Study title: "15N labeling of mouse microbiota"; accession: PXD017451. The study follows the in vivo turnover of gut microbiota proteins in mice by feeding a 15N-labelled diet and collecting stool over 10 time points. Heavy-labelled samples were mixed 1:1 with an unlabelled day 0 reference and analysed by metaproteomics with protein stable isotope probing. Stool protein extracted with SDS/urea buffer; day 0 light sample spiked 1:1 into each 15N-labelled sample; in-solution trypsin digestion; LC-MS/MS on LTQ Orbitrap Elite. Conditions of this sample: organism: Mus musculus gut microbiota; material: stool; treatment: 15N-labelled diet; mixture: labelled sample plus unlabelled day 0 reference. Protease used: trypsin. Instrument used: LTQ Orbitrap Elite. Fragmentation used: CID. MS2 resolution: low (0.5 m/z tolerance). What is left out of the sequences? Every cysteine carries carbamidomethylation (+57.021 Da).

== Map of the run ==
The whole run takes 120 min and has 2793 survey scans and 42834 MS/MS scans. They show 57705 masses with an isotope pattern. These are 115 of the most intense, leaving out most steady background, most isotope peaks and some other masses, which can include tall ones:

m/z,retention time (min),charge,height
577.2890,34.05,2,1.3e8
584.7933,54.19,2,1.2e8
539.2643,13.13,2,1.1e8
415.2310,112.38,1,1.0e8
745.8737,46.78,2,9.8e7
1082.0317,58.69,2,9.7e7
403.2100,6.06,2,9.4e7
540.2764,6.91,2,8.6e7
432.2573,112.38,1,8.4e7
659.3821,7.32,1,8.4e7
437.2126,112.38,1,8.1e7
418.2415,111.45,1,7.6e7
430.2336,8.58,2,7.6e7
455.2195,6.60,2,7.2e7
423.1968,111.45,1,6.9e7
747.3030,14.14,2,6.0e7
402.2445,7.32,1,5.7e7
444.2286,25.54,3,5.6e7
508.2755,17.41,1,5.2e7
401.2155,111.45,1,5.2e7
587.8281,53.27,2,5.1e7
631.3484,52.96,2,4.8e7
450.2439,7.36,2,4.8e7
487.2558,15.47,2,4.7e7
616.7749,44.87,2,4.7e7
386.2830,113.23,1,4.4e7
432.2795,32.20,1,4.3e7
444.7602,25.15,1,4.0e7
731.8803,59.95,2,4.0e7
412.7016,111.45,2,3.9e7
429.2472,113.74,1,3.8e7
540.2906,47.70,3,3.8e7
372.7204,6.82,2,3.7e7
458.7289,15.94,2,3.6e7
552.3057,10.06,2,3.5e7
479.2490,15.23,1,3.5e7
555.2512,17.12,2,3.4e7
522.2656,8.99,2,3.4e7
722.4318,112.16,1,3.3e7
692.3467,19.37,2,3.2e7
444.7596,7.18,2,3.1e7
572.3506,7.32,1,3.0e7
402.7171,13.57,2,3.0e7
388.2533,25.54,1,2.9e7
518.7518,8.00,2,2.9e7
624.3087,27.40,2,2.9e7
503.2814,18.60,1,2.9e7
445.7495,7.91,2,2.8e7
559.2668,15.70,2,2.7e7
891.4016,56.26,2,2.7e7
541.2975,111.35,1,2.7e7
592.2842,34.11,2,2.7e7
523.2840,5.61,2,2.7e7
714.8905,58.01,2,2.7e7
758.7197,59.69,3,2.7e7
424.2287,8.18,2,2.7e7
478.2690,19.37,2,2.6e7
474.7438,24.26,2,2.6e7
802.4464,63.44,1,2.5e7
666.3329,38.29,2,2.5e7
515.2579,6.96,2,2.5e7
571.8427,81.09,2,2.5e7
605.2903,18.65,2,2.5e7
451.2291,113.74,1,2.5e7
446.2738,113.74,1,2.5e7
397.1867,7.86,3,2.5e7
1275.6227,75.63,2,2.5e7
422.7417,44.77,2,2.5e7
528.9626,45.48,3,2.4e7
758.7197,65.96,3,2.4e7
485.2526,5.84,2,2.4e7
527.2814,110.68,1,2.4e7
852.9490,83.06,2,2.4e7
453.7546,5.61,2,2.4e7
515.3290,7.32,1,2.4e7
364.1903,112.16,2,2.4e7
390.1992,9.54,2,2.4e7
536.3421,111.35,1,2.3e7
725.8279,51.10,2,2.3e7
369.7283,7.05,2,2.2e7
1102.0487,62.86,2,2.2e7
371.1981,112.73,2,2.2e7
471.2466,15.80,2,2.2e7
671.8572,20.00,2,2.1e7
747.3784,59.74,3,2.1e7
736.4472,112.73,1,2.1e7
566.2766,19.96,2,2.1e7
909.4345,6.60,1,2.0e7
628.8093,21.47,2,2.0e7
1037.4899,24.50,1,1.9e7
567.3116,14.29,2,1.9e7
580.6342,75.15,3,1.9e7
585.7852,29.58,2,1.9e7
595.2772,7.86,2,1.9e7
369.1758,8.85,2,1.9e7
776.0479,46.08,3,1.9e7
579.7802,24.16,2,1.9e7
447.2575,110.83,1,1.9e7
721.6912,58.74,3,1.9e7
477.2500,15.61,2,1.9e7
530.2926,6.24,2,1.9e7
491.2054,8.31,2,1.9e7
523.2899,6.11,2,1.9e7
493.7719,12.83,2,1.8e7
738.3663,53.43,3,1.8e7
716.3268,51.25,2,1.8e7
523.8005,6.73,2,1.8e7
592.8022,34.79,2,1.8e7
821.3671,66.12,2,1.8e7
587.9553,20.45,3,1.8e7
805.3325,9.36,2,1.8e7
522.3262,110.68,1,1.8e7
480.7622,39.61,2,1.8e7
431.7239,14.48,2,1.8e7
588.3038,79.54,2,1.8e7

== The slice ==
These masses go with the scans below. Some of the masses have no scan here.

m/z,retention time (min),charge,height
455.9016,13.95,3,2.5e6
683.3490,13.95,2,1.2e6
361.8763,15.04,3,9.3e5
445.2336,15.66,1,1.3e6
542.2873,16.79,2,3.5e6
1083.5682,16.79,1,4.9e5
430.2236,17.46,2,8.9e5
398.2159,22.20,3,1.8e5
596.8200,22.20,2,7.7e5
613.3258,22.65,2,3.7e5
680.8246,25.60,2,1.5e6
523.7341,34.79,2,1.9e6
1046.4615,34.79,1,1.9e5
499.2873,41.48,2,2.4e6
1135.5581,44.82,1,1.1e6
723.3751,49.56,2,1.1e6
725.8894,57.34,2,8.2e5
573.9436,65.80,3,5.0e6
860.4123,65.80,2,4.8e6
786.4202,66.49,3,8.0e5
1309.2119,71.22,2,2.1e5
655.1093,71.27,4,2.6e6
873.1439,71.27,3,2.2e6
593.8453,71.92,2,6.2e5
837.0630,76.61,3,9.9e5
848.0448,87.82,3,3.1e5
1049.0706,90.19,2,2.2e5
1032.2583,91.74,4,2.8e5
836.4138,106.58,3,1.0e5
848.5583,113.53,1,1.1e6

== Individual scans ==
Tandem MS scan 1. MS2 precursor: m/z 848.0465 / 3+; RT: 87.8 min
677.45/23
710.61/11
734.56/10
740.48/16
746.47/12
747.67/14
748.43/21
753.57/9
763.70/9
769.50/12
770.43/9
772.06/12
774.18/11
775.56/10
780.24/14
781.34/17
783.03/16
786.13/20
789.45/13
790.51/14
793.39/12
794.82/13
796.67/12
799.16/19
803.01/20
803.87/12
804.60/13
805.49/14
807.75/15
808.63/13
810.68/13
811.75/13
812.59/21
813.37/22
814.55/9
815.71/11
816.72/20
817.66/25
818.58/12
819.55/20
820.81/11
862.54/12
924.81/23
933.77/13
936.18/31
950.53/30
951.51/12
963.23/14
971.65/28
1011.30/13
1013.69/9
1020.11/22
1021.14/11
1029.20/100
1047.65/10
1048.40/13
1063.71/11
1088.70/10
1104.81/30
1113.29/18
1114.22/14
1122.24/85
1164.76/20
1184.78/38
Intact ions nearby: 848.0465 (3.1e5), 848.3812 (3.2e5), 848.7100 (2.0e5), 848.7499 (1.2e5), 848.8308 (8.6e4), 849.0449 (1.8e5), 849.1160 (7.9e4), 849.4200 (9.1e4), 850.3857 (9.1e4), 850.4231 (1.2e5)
Peak labels: y5 = 677.45; y6 = 748.43; y8 = 950.53; y9 = 1063.71; y13 2+ = 805.49; y14 2+ = 862.54; y15 2+ = 936.18; y16 2+ = 971.65; y17 2+ = 1029.20; y18 2+ = 1122.24; b7 = 819.55; b12 2+ = 740.48; b19 2+ = 1104.81; b20 2+ = 1184.78; b9 or b18 2+ = 1048.40; y8 isotope = 951.51
Candidates, best first: {"DALWDAFNDYHMITTADNICR": "99%"}

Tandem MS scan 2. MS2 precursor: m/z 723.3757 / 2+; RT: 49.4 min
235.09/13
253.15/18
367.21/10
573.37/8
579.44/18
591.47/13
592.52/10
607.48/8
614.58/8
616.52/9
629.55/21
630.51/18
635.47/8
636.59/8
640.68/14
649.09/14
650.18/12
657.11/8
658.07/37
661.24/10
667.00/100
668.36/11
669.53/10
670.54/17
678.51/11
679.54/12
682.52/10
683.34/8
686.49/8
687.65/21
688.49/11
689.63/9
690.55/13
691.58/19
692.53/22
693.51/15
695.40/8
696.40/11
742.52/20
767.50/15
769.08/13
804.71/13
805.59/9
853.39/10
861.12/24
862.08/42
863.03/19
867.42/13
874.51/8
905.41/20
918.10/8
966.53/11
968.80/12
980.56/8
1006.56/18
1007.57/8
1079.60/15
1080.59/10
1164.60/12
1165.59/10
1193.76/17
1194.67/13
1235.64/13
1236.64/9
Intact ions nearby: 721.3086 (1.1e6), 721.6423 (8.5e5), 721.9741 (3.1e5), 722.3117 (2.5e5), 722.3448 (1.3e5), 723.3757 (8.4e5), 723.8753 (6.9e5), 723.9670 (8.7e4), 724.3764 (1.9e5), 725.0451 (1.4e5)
Peak labels: y2 = 253.15; y3 = 367.21; y5 = 579.44; y6 = 742.52; y7 = 905.41; y8 = 1006.56; y10 = 1164.60; y11 = 1235.64; y12 2+ = 667.00; b8 = 867.42; b9 = 980.56; b10 = 1079.60; b11 = 1193.76; y2-H2O = 235.09; y12-H2O 2+ = 658.07; b7-H2O = 686.49; y8 isotope = 1007.57; b10 isotope = 1080.59; y10 isotope = 1165.59; b11 isotope = 1194.67; y11 isotope = 1236.64
Candidates, best first: {"IPAGTTYYLVNPH": "99%"}

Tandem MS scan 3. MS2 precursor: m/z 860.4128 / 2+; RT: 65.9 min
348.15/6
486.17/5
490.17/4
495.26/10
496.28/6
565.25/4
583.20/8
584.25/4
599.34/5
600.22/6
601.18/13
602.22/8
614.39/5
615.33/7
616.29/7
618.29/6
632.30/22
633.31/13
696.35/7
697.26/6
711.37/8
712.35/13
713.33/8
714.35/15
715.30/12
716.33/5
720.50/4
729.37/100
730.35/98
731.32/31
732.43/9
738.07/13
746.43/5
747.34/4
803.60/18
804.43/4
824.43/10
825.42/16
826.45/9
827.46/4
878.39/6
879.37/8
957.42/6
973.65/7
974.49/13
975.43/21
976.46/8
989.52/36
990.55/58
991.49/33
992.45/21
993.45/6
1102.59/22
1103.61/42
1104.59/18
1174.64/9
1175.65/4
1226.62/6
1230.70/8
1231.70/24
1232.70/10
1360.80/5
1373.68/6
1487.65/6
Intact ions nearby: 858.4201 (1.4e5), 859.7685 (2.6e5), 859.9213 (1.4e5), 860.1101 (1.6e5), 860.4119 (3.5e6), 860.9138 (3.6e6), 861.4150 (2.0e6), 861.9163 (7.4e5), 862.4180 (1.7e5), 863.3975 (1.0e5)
Peak labels: y3 = 348.15; y4 = 495.26; y5 = 632.30; y6 = 729.37; y8 = 989.52; y9 = 1102.59; y11 = 1230.70; b4 = 490.17; b6 = 618.29; b8 = 878.39; y5-H2O = 614.39; y5-NH3 = 615.33; y6-H2O = 711.37; y6-NH3 = 712.35; y7-H2O = 824.43; y7-NH3 = 825.42; b6-H2O = 600.22; b6-NH3 = 601.18; b7-NH3 = 714.35; b9-NH3 = 974.49; y7-NH3 isotope = 826.45
Candidates, best first: {"DMNEGALFLPHFNSK": "99%"}

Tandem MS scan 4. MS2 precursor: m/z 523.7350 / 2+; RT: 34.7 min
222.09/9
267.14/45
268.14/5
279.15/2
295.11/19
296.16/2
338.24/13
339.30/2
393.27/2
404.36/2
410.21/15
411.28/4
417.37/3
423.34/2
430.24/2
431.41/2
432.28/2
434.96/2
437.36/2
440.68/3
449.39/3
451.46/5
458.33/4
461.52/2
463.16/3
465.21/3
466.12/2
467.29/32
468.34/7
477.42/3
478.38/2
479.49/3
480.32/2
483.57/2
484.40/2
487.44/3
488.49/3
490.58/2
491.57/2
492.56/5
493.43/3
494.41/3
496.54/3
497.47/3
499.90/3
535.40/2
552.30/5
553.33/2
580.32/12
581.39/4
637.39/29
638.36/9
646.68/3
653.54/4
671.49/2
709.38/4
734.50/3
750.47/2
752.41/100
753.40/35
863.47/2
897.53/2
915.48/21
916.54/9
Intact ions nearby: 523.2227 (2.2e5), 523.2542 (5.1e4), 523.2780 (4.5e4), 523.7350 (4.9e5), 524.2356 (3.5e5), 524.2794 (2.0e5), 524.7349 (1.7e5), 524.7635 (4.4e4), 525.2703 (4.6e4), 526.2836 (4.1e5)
Peak labels: y2 = 338.24; y3 = 467.29; y5 = 637.39; y6 = 752.41; b2 = 295.11; b3 = 410.21; b6 = 709.38; y6-H2O = 734.50; a2 = 267.14; a5 = 552.30; y4 or b5 = 580.32; b3 isotope = 411.28; y3 isotope = 468.34; y5 isotope = 638.36; y6 isotope = 753.40
Candidates, best first: {"M(+15.99)FDGIEYR": "98%"}

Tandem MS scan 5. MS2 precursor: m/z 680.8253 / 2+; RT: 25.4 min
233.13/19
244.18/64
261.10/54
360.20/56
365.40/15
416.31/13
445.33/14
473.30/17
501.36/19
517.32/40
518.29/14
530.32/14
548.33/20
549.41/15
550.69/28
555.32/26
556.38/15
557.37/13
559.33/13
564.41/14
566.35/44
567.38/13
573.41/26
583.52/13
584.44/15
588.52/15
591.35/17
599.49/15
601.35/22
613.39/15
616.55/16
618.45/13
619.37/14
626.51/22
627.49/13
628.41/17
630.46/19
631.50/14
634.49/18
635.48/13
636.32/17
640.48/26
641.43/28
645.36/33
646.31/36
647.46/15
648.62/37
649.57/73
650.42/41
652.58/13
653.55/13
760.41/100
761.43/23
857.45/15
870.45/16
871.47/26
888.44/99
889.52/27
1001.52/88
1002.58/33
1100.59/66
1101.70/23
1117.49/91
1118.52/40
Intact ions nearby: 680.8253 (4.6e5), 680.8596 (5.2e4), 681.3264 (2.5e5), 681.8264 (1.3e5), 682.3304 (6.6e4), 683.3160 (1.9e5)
Peak labels: y2 = 244.18; y4 = 416.31; y5 = 517.32; y6 = 646.31; y7 = 760.41; y8 = 888.44; y9 = 1001.52; y9 2+ = 501.36; y10 = 1100.59; b2 = 261.10; b3 = 360.20; b4 = 473.30; b5 = 601.35; b10 = 1117.49; y8-H2O = 870.45; a2 = 233.13; a5 = 573.41; y5 isotope = 518.29; y6 isotope = 647.46; y7 isotope = 761.43; y8 isotope = 889.52; y10 isotope = 1101.70; b10 isotope = 1118.52
Candidates, best first: {"MEVIQNETGDPK": "99%"}

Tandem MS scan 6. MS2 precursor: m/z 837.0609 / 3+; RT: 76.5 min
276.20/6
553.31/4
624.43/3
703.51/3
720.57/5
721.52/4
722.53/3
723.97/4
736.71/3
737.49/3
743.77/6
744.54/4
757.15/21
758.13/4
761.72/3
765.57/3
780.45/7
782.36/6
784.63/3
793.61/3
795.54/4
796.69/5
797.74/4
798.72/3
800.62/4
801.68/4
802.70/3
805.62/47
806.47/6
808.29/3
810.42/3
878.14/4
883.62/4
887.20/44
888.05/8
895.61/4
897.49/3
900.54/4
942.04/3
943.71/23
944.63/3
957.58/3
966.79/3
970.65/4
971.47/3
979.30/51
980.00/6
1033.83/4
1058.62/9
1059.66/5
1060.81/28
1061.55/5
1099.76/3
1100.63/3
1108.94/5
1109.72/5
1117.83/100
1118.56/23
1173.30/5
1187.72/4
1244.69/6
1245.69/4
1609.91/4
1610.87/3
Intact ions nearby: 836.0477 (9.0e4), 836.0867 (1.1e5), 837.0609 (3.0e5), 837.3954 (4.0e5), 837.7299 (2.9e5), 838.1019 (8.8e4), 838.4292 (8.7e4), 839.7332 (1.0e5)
Peak labels: y7 = 780.45; y8 = 895.61; y9 = 1058.62; y11 = 1244.69; y13 2+ = 757.15; y14 = 1609.91; y14 2+ = 805.62; y15 2+ = 887.20; y16 2+ = 943.71; y17 2+ = 979.30; y18 2+ = 1060.81; y19 2+ = 1117.83; b2 = 276.20; b4 = 553.31; b7 = 900.54; y9 isotope = 1059.66; y11 isotope = 1245.69; y14 isotope = 1610.87
Candidates, best first: {"FQNYALYPHMSVYDNMAFGLK": "99%"}

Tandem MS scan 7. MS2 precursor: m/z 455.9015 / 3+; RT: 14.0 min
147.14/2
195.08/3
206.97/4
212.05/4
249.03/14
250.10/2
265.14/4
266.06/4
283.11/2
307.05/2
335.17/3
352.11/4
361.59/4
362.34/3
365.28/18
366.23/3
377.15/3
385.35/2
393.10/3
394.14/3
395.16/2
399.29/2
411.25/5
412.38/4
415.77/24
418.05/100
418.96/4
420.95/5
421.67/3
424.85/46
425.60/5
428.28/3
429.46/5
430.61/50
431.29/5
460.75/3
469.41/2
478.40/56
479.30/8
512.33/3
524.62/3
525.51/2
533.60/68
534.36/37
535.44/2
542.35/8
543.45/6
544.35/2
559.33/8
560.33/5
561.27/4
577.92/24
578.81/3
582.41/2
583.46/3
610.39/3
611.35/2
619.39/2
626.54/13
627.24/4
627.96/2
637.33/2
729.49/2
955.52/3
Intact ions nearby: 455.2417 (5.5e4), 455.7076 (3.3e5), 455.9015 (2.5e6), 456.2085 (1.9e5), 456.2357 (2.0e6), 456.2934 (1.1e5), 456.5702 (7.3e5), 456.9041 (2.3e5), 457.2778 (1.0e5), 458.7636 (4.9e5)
Peak labels: y1 = 147.14; y5 = 582.41; y6 = 729.49; y6 2+ = 365.28; y8 = 955.52; y8 2+ = 478.40; y9 2+ = 542.35; y10 2+ = 577.92; y11 2+ = 626.54; y11 3+ = 418.05; b2 = 212.05; b3 = 283.11; b4 = 411.25; b6 = 637.33; b11 2+ = 610.39; b2-NH3 = 195.08; b3-H2O = 265.14
Candidates, best first: {"NPAQPEFHQAVK": "99%"}

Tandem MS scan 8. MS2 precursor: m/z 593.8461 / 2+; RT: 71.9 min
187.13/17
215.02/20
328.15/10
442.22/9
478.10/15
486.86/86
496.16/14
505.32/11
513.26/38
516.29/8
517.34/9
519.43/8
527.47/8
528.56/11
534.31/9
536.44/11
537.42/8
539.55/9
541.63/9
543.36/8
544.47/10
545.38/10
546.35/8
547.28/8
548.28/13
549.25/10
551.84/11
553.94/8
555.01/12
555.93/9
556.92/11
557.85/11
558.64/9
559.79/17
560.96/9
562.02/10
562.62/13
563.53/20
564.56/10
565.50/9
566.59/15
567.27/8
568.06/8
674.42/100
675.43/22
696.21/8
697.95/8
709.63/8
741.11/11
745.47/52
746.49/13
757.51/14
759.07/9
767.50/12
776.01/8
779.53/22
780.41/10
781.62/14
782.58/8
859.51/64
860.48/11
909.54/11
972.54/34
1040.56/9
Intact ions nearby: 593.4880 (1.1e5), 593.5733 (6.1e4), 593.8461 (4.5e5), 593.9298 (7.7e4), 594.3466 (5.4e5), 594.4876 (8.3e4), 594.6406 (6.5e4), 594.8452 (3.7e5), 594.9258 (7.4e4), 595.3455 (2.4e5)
Peak labels: y6 = 674.42; y7 = 745.47; y8 = 859.51; y9 = 972.54; y9 2+ = 486.86; y10 2+ = 544.47; b2 = 215.02; b3 = 328.15; b4 = 442.22; b5 = 513.26; b7 = 757.51; b10 = 1040.56; a2 = 187.13; y6 isotope = 675.43; y7 isotope = 746.49; y8 isotope = 860.48
Candidates, best first: {"VDLNAPFIVAK": "99%"}

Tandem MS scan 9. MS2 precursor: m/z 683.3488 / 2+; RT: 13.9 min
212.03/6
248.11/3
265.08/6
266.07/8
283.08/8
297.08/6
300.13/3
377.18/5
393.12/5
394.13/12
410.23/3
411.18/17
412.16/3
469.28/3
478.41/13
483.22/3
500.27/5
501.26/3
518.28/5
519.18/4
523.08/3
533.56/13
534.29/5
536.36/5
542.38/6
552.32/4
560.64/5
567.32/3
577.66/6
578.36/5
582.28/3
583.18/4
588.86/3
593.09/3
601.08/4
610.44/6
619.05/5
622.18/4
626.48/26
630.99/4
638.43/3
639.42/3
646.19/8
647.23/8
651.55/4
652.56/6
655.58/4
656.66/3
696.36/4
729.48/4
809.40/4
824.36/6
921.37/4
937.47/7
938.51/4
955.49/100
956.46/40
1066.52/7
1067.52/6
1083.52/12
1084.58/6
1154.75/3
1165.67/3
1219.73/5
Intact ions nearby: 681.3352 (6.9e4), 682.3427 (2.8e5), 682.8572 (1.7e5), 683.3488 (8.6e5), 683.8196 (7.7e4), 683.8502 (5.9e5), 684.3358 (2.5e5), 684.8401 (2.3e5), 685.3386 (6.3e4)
Same neutral mass as scan 7, in a different charge state and at about the same time. Recurring here: scan 7's b2, b3, b4, y5, y6, y8, y8 2+ and y11 2+.
Peak labels: y5 = 582.28; y6 = 729.48; y8 = 955.49; y8 2+ = 478.41; y9 = 1083.52; y11 2+ = 626.48; b2 = 212.03; b3 = 283.08; b4 = 411.18; b8 = 921.37; y3-NH3 = 300.13; y8-H2O = 937.47; y9-NH3 = 1066.52; b3-H2O = 265.08; b3-NH3 = 266.07; b4-H2O = 393.12; b4-NH3 = 394.13; b4 isotope = 412.16; y8 isotope = 956.46; y9 isotope = 1084.58
Candidates, best first: {"NPAQPEFHQAVK": "99%"}

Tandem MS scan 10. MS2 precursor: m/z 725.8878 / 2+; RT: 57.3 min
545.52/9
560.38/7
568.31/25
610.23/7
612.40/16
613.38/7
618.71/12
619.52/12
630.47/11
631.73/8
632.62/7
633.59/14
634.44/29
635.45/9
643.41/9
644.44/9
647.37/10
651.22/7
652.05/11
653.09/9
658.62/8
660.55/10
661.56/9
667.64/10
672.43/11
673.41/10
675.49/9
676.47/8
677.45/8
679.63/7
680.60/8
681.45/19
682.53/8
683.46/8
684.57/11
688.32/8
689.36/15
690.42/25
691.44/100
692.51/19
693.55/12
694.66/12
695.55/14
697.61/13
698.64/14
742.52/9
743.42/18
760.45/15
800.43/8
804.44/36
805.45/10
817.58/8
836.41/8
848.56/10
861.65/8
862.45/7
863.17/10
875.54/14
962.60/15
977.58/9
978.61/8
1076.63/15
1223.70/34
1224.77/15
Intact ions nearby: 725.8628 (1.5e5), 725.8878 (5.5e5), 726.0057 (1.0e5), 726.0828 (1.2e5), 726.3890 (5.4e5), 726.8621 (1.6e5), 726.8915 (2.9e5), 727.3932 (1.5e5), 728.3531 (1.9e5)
Peak labels: y6 = 634.44; y7 = 691.44; y8 = 804.44; y9 = 875.54; y10 = 962.60; y11 = 1076.63; y12 = 1223.70; y12 2+ = 612.40; b6 = 647.37; b7 = 760.45; b7-H2O = 742.52; b7-NH3 = 743.42; b8-NH3 = 800.43; y6 isotope = 635.45; y7 isotope = 692.51; y8 isotope = 805.45; y12 isotope = 1224.77
Candidates, best first: {"VQFNSAIGPYKGGL": "99%"}

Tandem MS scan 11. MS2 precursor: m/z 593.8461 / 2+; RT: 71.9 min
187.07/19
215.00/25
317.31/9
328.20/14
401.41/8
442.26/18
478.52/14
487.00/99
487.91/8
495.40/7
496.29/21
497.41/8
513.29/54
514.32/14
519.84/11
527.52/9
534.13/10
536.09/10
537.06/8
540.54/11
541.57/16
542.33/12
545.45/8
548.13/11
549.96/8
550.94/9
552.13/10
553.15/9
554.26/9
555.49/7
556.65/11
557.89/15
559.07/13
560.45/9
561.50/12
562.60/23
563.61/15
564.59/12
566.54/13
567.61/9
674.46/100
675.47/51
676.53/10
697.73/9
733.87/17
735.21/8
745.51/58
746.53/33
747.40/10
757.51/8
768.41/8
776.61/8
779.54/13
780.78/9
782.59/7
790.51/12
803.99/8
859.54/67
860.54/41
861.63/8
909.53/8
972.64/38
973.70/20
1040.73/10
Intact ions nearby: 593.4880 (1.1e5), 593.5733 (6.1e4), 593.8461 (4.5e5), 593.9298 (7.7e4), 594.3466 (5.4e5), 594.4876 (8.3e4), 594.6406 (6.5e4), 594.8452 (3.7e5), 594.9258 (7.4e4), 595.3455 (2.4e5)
The same precursor as scan 8 and at about the same time. The peaks in common include that scan's b5, b7, b10, y6, y7, y8, y9 and y9 2+.
Peak labels: y3 = 317.31; y6 = 674.46; y7 = 745.51; y8 = 859.54; y9 = 972.64; y9 2+ = 487.00; b2 = 215.00; b3 = 328.20; b4 = 442.26; b5 = 513.29; b7 = 757.51; b10 = 1040.73; b5-H2O = 495.40; b5-NH3 = 496.29; a2 = 187.07; b5-NH3 isotope = 497.41; b5 isotope = 514.32; y6 isotope = 675.47; y7 isotope = 746.53; y8 isotope = 860.54; y9 isotope = 973.70
Candidates, best first: {"VDLNAPFIVAK": "99%"}

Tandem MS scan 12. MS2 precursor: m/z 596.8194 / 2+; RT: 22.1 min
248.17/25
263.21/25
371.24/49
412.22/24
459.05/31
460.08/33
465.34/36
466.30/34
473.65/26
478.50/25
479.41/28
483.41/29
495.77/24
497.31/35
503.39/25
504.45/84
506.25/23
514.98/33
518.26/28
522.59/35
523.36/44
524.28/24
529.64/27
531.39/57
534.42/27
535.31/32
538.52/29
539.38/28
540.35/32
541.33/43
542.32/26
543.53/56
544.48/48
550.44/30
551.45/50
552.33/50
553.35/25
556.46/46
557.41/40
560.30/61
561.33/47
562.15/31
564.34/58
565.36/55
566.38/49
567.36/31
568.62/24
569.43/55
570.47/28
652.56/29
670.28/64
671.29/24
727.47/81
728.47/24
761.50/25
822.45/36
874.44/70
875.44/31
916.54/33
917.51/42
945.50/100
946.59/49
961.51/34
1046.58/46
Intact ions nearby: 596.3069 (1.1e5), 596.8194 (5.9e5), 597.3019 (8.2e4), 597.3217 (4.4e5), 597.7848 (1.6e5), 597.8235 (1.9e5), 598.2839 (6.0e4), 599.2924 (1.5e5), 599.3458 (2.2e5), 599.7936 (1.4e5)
Peak labels: y2 = 248.17; y4 = 466.30; y5 = 523.36; y8 = 822.45; y8 2+ = 412.22; b3 = 371.24; b5 = 541.33; b7 = 727.47; b8 = 874.44; b9 = 945.50; b10 = 1046.58; y5-NH3 = 506.25; b7 isotope = 728.47; b8 isotope = 875.44; b9 isotope = 946.59
Candidates, best first: {"RVDAVEGFATK": "99%"}

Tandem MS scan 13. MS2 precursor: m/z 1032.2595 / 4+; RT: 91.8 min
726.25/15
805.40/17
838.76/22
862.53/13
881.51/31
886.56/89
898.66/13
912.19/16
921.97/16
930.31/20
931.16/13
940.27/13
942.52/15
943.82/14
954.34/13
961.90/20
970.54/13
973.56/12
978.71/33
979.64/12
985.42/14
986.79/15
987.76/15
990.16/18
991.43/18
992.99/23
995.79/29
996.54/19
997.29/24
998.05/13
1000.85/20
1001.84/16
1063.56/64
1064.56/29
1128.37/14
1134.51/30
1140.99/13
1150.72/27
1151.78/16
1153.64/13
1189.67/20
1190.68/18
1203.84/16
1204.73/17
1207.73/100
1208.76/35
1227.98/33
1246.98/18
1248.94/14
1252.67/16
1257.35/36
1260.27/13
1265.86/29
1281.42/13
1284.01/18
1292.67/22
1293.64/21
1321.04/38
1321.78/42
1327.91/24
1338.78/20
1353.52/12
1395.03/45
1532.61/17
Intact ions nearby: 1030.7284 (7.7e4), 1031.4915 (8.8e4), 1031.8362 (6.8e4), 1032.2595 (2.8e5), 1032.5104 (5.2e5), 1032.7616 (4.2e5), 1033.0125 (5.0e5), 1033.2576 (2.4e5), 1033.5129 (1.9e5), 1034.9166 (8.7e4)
Peak labels: y9 = 1063.56; y10 = 1150.72; y11 = 1207.73; y12 = 1338.78; b20 2+ = 1134.51; b22 2+ = 1257.35; b24 2+ = 1321.04; b25 2+ = 1395.03; b28 2+ = 1532.61; y11-H2O = 1189.67; y9 isotope = 1064.56; y10 isotope = 1151.78; y11 isotope = 1208.76
Candidates, best first: {"DGVIQQVDTPQNLYDKPQNLFVAGFMGSPQMNFLDAK": "90%"}

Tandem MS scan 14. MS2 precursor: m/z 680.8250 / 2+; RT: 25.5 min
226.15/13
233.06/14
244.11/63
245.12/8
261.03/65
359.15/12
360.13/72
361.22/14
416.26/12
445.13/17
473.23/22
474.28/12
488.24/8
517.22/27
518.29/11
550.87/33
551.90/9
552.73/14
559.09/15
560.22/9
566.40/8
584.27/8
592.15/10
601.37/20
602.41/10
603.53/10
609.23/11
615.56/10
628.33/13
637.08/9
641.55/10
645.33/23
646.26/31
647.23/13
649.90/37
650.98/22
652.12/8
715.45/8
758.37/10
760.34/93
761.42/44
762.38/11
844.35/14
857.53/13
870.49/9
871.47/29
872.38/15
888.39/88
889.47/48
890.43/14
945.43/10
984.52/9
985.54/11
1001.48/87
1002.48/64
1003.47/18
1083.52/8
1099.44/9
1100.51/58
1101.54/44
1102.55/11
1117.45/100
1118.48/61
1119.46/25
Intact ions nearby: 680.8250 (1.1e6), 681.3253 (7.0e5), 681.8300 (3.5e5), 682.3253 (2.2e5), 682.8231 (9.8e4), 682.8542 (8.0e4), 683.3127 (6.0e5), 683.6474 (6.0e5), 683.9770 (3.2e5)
Same precursor as scan 5 and at about the same time. Shared peaks include scan 5's y2, y4, y5, y6, y7, y8, y9 and y10.
Peak labels: y2 = 244.11; y3 = 359.15; y4 = 416.26; y5 = 517.22; y6 = 646.26; y7 = 760.34; y8 = 888.39; y9 = 1001.48; y10 = 1100.51; y10 2+ = 550.87; y11 2+ = 615.56; b2 = 261.03; b3 = 360.13; b4 = 473.23; b5 = 601.37; b6 = 715.45; b7 = 844.35; b8 = 945.43; b10 = 1117.45; y2-H2O = 226.15; y10-NH3 = 1083.52; b5-NH3 = 584.27; b10-H2O = 1099.44; a2 = 233.06; a4 or y8 2+ = 445.13; b3 isotope = 361.22; y5 isotope = 518.29; b5 isotope = 602.41; y6 isotope = 647.23; y7 isotope = 761.42; y8 isotope = 889.47; y10 isotope = 1101.54; b10 isotope = 1118.48
Candidates, best first: {"MEVIQNETGDPK": "99%"}

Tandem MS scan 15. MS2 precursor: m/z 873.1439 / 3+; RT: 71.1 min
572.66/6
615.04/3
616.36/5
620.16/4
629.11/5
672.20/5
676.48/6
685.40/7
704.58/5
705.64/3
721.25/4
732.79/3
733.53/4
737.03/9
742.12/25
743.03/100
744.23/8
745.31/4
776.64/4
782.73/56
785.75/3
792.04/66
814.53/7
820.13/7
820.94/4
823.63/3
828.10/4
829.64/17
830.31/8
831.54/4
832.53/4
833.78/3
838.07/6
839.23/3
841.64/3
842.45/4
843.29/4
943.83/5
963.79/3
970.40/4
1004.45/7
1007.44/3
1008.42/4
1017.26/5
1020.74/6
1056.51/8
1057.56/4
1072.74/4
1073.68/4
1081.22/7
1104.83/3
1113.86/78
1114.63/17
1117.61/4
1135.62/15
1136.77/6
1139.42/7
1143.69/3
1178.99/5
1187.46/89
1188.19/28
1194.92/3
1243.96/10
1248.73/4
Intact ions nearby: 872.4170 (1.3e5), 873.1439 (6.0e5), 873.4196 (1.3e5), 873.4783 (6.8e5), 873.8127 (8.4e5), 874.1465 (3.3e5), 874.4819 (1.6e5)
Peak labels: y10 = 1135.62; y11 = 1248.73; b5 = 616.36; b10 = 1143.69; b13 2+ = 742.12; b20 2+ = 1113.86; b20 3+ = 743.03; b21 2+ = 1187.46; b21 3+ = 792.04; b22 3+ or y22-H2O 3+ = 829.64; b22 2+ or y22-H2O 2+ = 1243.96; y10 isotope = 1136.77
Candidates, best first: {"IVQFQSKPNTILLPHHADADFLL": "99%"}

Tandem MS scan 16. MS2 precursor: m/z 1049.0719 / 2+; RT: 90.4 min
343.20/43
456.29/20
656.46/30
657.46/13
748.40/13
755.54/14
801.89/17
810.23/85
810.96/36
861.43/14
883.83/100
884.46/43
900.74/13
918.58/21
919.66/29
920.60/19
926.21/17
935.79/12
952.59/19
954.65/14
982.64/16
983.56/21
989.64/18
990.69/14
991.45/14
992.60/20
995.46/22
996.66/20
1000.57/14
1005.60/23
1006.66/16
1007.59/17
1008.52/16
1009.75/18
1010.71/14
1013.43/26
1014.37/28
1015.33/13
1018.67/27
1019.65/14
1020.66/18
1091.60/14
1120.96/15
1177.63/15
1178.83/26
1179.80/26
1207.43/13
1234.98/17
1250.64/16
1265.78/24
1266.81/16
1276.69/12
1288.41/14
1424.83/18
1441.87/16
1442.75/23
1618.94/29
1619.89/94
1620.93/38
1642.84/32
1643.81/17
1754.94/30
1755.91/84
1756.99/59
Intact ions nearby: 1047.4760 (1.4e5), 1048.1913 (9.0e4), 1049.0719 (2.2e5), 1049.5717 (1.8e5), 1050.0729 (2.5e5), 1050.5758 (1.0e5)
Peak labels: y3 = 343.20; y4 = 456.29; y6 = 656.46; y7 = 755.54; y8 = 918.58; y9 = 989.64; y11 = 1177.63; y15 = 1618.94; y15 2+ = 810.23; y16 2+ = 883.83; b9 = 1007.59; b13 = 1441.87; b16 = 1754.94; b10-NH3 = 1091.60; y6 isotope = 657.46; y9 isotope = 990.69
Candidates, best first: {"AFIFPQESSTAYVSLIPKV": "99%"}

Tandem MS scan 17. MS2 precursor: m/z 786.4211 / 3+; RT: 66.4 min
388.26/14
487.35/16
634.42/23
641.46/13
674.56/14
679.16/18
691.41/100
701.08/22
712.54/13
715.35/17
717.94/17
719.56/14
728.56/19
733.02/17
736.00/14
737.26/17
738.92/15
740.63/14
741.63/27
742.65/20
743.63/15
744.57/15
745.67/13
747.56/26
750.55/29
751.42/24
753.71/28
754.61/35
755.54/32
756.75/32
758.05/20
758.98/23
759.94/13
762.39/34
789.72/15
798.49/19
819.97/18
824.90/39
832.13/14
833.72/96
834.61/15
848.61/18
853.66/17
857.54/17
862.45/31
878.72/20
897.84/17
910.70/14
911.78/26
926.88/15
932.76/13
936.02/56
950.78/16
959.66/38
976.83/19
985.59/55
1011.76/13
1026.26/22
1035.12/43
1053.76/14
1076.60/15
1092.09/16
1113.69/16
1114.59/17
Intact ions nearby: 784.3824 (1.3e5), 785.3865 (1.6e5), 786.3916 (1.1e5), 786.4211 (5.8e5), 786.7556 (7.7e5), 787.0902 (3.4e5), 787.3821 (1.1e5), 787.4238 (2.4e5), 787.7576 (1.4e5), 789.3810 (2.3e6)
Peak labels: y3 = 388.26; y4 = 487.35; y5 = 634.42; y6 = 691.41; y7 = 762.39; y10 = 1076.60; y14 2+ = 750.55; b12 2+ = 641.46; b15 2+ = 798.49; b17 2+ = 862.45; b18 2+ = 936.02; b19 2+ = 985.59; b20 2+ = 1035.12; b21 2+ = 1092.09; y8 or b16 2+ = 833.72
Candidates, best first: {"ISEEIGKTPVQVNEAAGFVVNR": "90%"}

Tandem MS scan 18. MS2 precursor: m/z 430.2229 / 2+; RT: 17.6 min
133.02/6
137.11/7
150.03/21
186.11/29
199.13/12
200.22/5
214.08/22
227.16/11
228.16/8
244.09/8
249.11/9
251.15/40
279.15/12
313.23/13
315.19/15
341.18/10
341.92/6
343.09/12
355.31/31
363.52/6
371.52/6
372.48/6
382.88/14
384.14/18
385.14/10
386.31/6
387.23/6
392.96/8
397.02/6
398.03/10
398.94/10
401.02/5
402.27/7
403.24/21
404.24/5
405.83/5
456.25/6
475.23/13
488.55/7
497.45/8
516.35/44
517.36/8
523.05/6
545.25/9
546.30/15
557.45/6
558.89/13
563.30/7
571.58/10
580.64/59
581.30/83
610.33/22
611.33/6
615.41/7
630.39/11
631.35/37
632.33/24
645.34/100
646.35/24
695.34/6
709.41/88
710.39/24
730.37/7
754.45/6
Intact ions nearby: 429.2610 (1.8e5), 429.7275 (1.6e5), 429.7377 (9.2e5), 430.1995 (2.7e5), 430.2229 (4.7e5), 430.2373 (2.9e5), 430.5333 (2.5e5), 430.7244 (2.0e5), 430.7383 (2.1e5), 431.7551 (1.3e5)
Peak labels: none
Candidates, best first: no peptide assigned

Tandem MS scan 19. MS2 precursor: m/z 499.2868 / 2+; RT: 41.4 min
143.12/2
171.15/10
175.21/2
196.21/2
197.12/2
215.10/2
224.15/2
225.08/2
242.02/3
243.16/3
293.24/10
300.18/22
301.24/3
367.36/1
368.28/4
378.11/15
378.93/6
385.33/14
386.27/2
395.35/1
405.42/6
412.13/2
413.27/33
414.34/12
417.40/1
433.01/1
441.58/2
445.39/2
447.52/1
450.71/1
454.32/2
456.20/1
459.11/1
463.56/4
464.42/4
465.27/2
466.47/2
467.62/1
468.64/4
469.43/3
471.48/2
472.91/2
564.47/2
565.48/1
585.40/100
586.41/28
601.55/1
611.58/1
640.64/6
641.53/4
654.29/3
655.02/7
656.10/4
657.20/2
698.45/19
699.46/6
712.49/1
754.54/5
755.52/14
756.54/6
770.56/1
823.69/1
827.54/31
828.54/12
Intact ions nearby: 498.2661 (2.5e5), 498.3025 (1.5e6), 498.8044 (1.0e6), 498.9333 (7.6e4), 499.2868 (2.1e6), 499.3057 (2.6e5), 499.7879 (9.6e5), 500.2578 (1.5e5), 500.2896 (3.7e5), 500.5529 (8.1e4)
Peak labels: y5 = 585.40; y5 2+ = 293.24; y6 = 698.45; y7 = 827.54; b2 = 171.15; b3 = 300.18; b4 = 413.27; a2 = 143.12; a4 = 385.33; b4 isotope = 414.34; y5 isotope = 586.41; y6 isotope = 699.46; y7 isotope = 828.54
Candidates, best first: {"AVEIPEAIR": "99%"}

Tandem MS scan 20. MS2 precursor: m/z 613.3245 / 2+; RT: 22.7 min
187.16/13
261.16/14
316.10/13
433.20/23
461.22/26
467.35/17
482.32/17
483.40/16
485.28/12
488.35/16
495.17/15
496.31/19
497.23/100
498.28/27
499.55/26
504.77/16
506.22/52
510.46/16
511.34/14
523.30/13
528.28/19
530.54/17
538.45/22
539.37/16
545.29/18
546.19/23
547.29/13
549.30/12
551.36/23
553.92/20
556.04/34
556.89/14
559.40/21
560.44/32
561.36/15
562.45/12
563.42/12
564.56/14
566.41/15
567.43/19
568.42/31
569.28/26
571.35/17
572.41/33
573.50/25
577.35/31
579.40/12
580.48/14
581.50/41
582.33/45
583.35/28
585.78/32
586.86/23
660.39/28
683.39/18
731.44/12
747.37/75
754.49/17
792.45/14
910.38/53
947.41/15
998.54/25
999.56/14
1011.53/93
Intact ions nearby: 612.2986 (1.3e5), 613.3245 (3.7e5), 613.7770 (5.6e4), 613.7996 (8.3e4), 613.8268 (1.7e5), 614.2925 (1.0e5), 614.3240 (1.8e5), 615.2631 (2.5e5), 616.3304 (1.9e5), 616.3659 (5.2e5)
Peak labels: y3 = 261.16; y7 = 660.39; y8 = 747.37; y9 = 910.38; y10 = 1011.53; y10 2+ = 506.22; b3 = 316.10; b5 = 566.41; b9-H2O = 947.41; a2 = 187.16; y5 or b4-H2O = 461.22
Candidates, best first: {"TLTYSAQTVGGK": "99%"}

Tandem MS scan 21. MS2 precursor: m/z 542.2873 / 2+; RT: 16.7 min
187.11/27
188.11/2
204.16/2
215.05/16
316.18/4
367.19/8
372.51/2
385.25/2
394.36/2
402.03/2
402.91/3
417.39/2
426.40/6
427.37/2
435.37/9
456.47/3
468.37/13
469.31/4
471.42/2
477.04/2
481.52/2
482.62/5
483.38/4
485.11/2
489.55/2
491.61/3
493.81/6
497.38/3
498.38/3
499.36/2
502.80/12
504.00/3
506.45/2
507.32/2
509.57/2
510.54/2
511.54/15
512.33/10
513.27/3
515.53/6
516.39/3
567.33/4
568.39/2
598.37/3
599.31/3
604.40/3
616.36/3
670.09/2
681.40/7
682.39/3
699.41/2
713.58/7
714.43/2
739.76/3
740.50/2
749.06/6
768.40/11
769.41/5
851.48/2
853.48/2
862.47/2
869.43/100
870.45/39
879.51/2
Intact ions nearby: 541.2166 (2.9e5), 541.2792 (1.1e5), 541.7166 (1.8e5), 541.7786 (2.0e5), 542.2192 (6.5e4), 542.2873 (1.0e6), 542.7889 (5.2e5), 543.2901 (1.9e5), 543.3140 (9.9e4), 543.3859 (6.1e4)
Peak labels: y2 = 204.16; y3 = 367.19; y4 = 468.37; y5 = 567.33; y6 = 681.40; y7 = 768.40; y8 = 869.43; y8 2+ = 435.37; b2 = 215.05; b3 = 316.18; b6 = 616.36; b4-H2O = 385.25; b6-H2O = 598.37; b7-H2O = 699.41; b8-H2O = 862.47; a2 or y2-NH3 = 187.11; y4 isotope = 469.31; y5 isotope = 568.39; y6 isotope = 682.39; y7 isotope = 769.41; y8 isotope = 870.45
Candidates, best first: {"TITSNVTYGK": "99%"}

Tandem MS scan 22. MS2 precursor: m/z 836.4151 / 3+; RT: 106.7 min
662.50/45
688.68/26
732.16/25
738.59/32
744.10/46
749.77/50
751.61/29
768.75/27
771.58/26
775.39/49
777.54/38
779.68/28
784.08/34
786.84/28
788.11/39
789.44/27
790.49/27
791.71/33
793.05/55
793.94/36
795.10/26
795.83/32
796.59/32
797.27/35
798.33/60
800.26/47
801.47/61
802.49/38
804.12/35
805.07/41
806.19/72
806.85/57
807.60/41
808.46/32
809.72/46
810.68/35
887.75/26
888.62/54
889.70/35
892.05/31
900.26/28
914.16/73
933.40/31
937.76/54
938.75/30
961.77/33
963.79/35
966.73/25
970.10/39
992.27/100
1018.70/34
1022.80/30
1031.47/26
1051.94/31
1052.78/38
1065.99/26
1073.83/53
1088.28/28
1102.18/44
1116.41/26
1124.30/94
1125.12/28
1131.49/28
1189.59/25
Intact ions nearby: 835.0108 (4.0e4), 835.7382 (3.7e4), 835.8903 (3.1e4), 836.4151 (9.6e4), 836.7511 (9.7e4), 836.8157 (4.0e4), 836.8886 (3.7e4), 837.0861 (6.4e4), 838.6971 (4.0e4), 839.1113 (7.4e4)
Peak labels: none
Candidates, best first: no peptide assigned

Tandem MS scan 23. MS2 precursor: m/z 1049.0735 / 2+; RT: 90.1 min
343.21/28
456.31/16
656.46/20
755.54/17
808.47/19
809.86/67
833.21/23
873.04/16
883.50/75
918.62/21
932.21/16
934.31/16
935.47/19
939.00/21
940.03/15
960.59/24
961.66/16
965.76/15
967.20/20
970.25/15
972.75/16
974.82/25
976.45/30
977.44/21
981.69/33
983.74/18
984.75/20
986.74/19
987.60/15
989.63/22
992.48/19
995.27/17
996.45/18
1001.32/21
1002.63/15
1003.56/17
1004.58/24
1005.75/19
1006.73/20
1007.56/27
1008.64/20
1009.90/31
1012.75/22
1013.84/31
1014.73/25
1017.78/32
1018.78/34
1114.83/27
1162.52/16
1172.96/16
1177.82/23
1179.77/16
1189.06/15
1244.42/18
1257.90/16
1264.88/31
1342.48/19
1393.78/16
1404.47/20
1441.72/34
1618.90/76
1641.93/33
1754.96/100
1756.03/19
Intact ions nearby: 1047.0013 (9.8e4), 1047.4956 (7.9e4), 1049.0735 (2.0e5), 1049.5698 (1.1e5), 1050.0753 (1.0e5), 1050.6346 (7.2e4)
Same precursor as scan 16 and at about the same time. The peaks in common include scan 16's y6, y7, y8, y9, y11, y15, y15 2+ and y16 2+.
Peak labels: y3 = 343.21; y4 = 456.31; y6 = 656.46; y7 = 755.54; y8 = 918.62; y9 = 989.63; y11 = 1177.82; y12 = 1264.88; y13 = 1393.78; y15 = 1618.90; y15 2+ = 809.86; y16 2+ = 883.50; y18 2+ = 1013.84; b9 = 1007.56; b11 = 1179.77; b12 = 1342.48; b13 = 1441.72; b15 = 1641.93; b16 = 1754.96; b11-NH3 = 1162.52; b9 isotope = 1008.64; b16 isotope = 1756.03
Candidates, best first: {"AFIFPQESSTAYVSLIPKV": "90%"}

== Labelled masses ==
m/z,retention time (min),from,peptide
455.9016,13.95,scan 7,NPAQPEFHQAVK
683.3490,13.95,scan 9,NPAQPEFHQAVK
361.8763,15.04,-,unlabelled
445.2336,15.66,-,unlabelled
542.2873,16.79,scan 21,TITSNVTYGK
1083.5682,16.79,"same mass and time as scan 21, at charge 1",TITSNVTYGK
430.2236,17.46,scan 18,unlabelled
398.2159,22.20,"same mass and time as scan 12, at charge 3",RVDAVEGFATK
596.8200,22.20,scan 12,RVDAVEGFATK
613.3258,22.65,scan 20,TLTYSAQTVGGK
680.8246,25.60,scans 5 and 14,MEVIQNETGDPK
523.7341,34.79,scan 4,M(+15.99)FDGIEYR
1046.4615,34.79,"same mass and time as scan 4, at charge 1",M(+15.99)FDGIEYR
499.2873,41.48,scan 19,AVEIPEAIR
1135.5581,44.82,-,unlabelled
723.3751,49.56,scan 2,IPAGTTYYLVNPH
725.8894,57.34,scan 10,VQFNSAIGPYKGGL
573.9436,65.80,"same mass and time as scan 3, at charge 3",DMNEGALFLPHFNSK
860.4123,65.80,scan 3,DMNEGALFLPHFNSK
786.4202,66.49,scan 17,ISEEIGKTPVQVNEAAGFVVNR
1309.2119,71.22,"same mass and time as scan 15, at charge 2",IVQFQSKPNTILLPHHADADFLL
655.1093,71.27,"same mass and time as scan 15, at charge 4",IVQFQSKPNTILLPHHADADFLL
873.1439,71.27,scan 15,IVQFQSKPNTILLPHHADADFLL
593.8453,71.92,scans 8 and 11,VDLNAPFIVAK
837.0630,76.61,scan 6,FQNYALYPHMSVYDNMAFGLK
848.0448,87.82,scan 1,DALWDAFNDYHMITTADNICR
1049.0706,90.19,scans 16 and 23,AFIFPQESSTAYVSLIPKV
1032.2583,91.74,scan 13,DGVIQQVDTPQNLYDKPQNLFVAGFMGSPQMNFLDAK
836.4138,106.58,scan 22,unlabelled
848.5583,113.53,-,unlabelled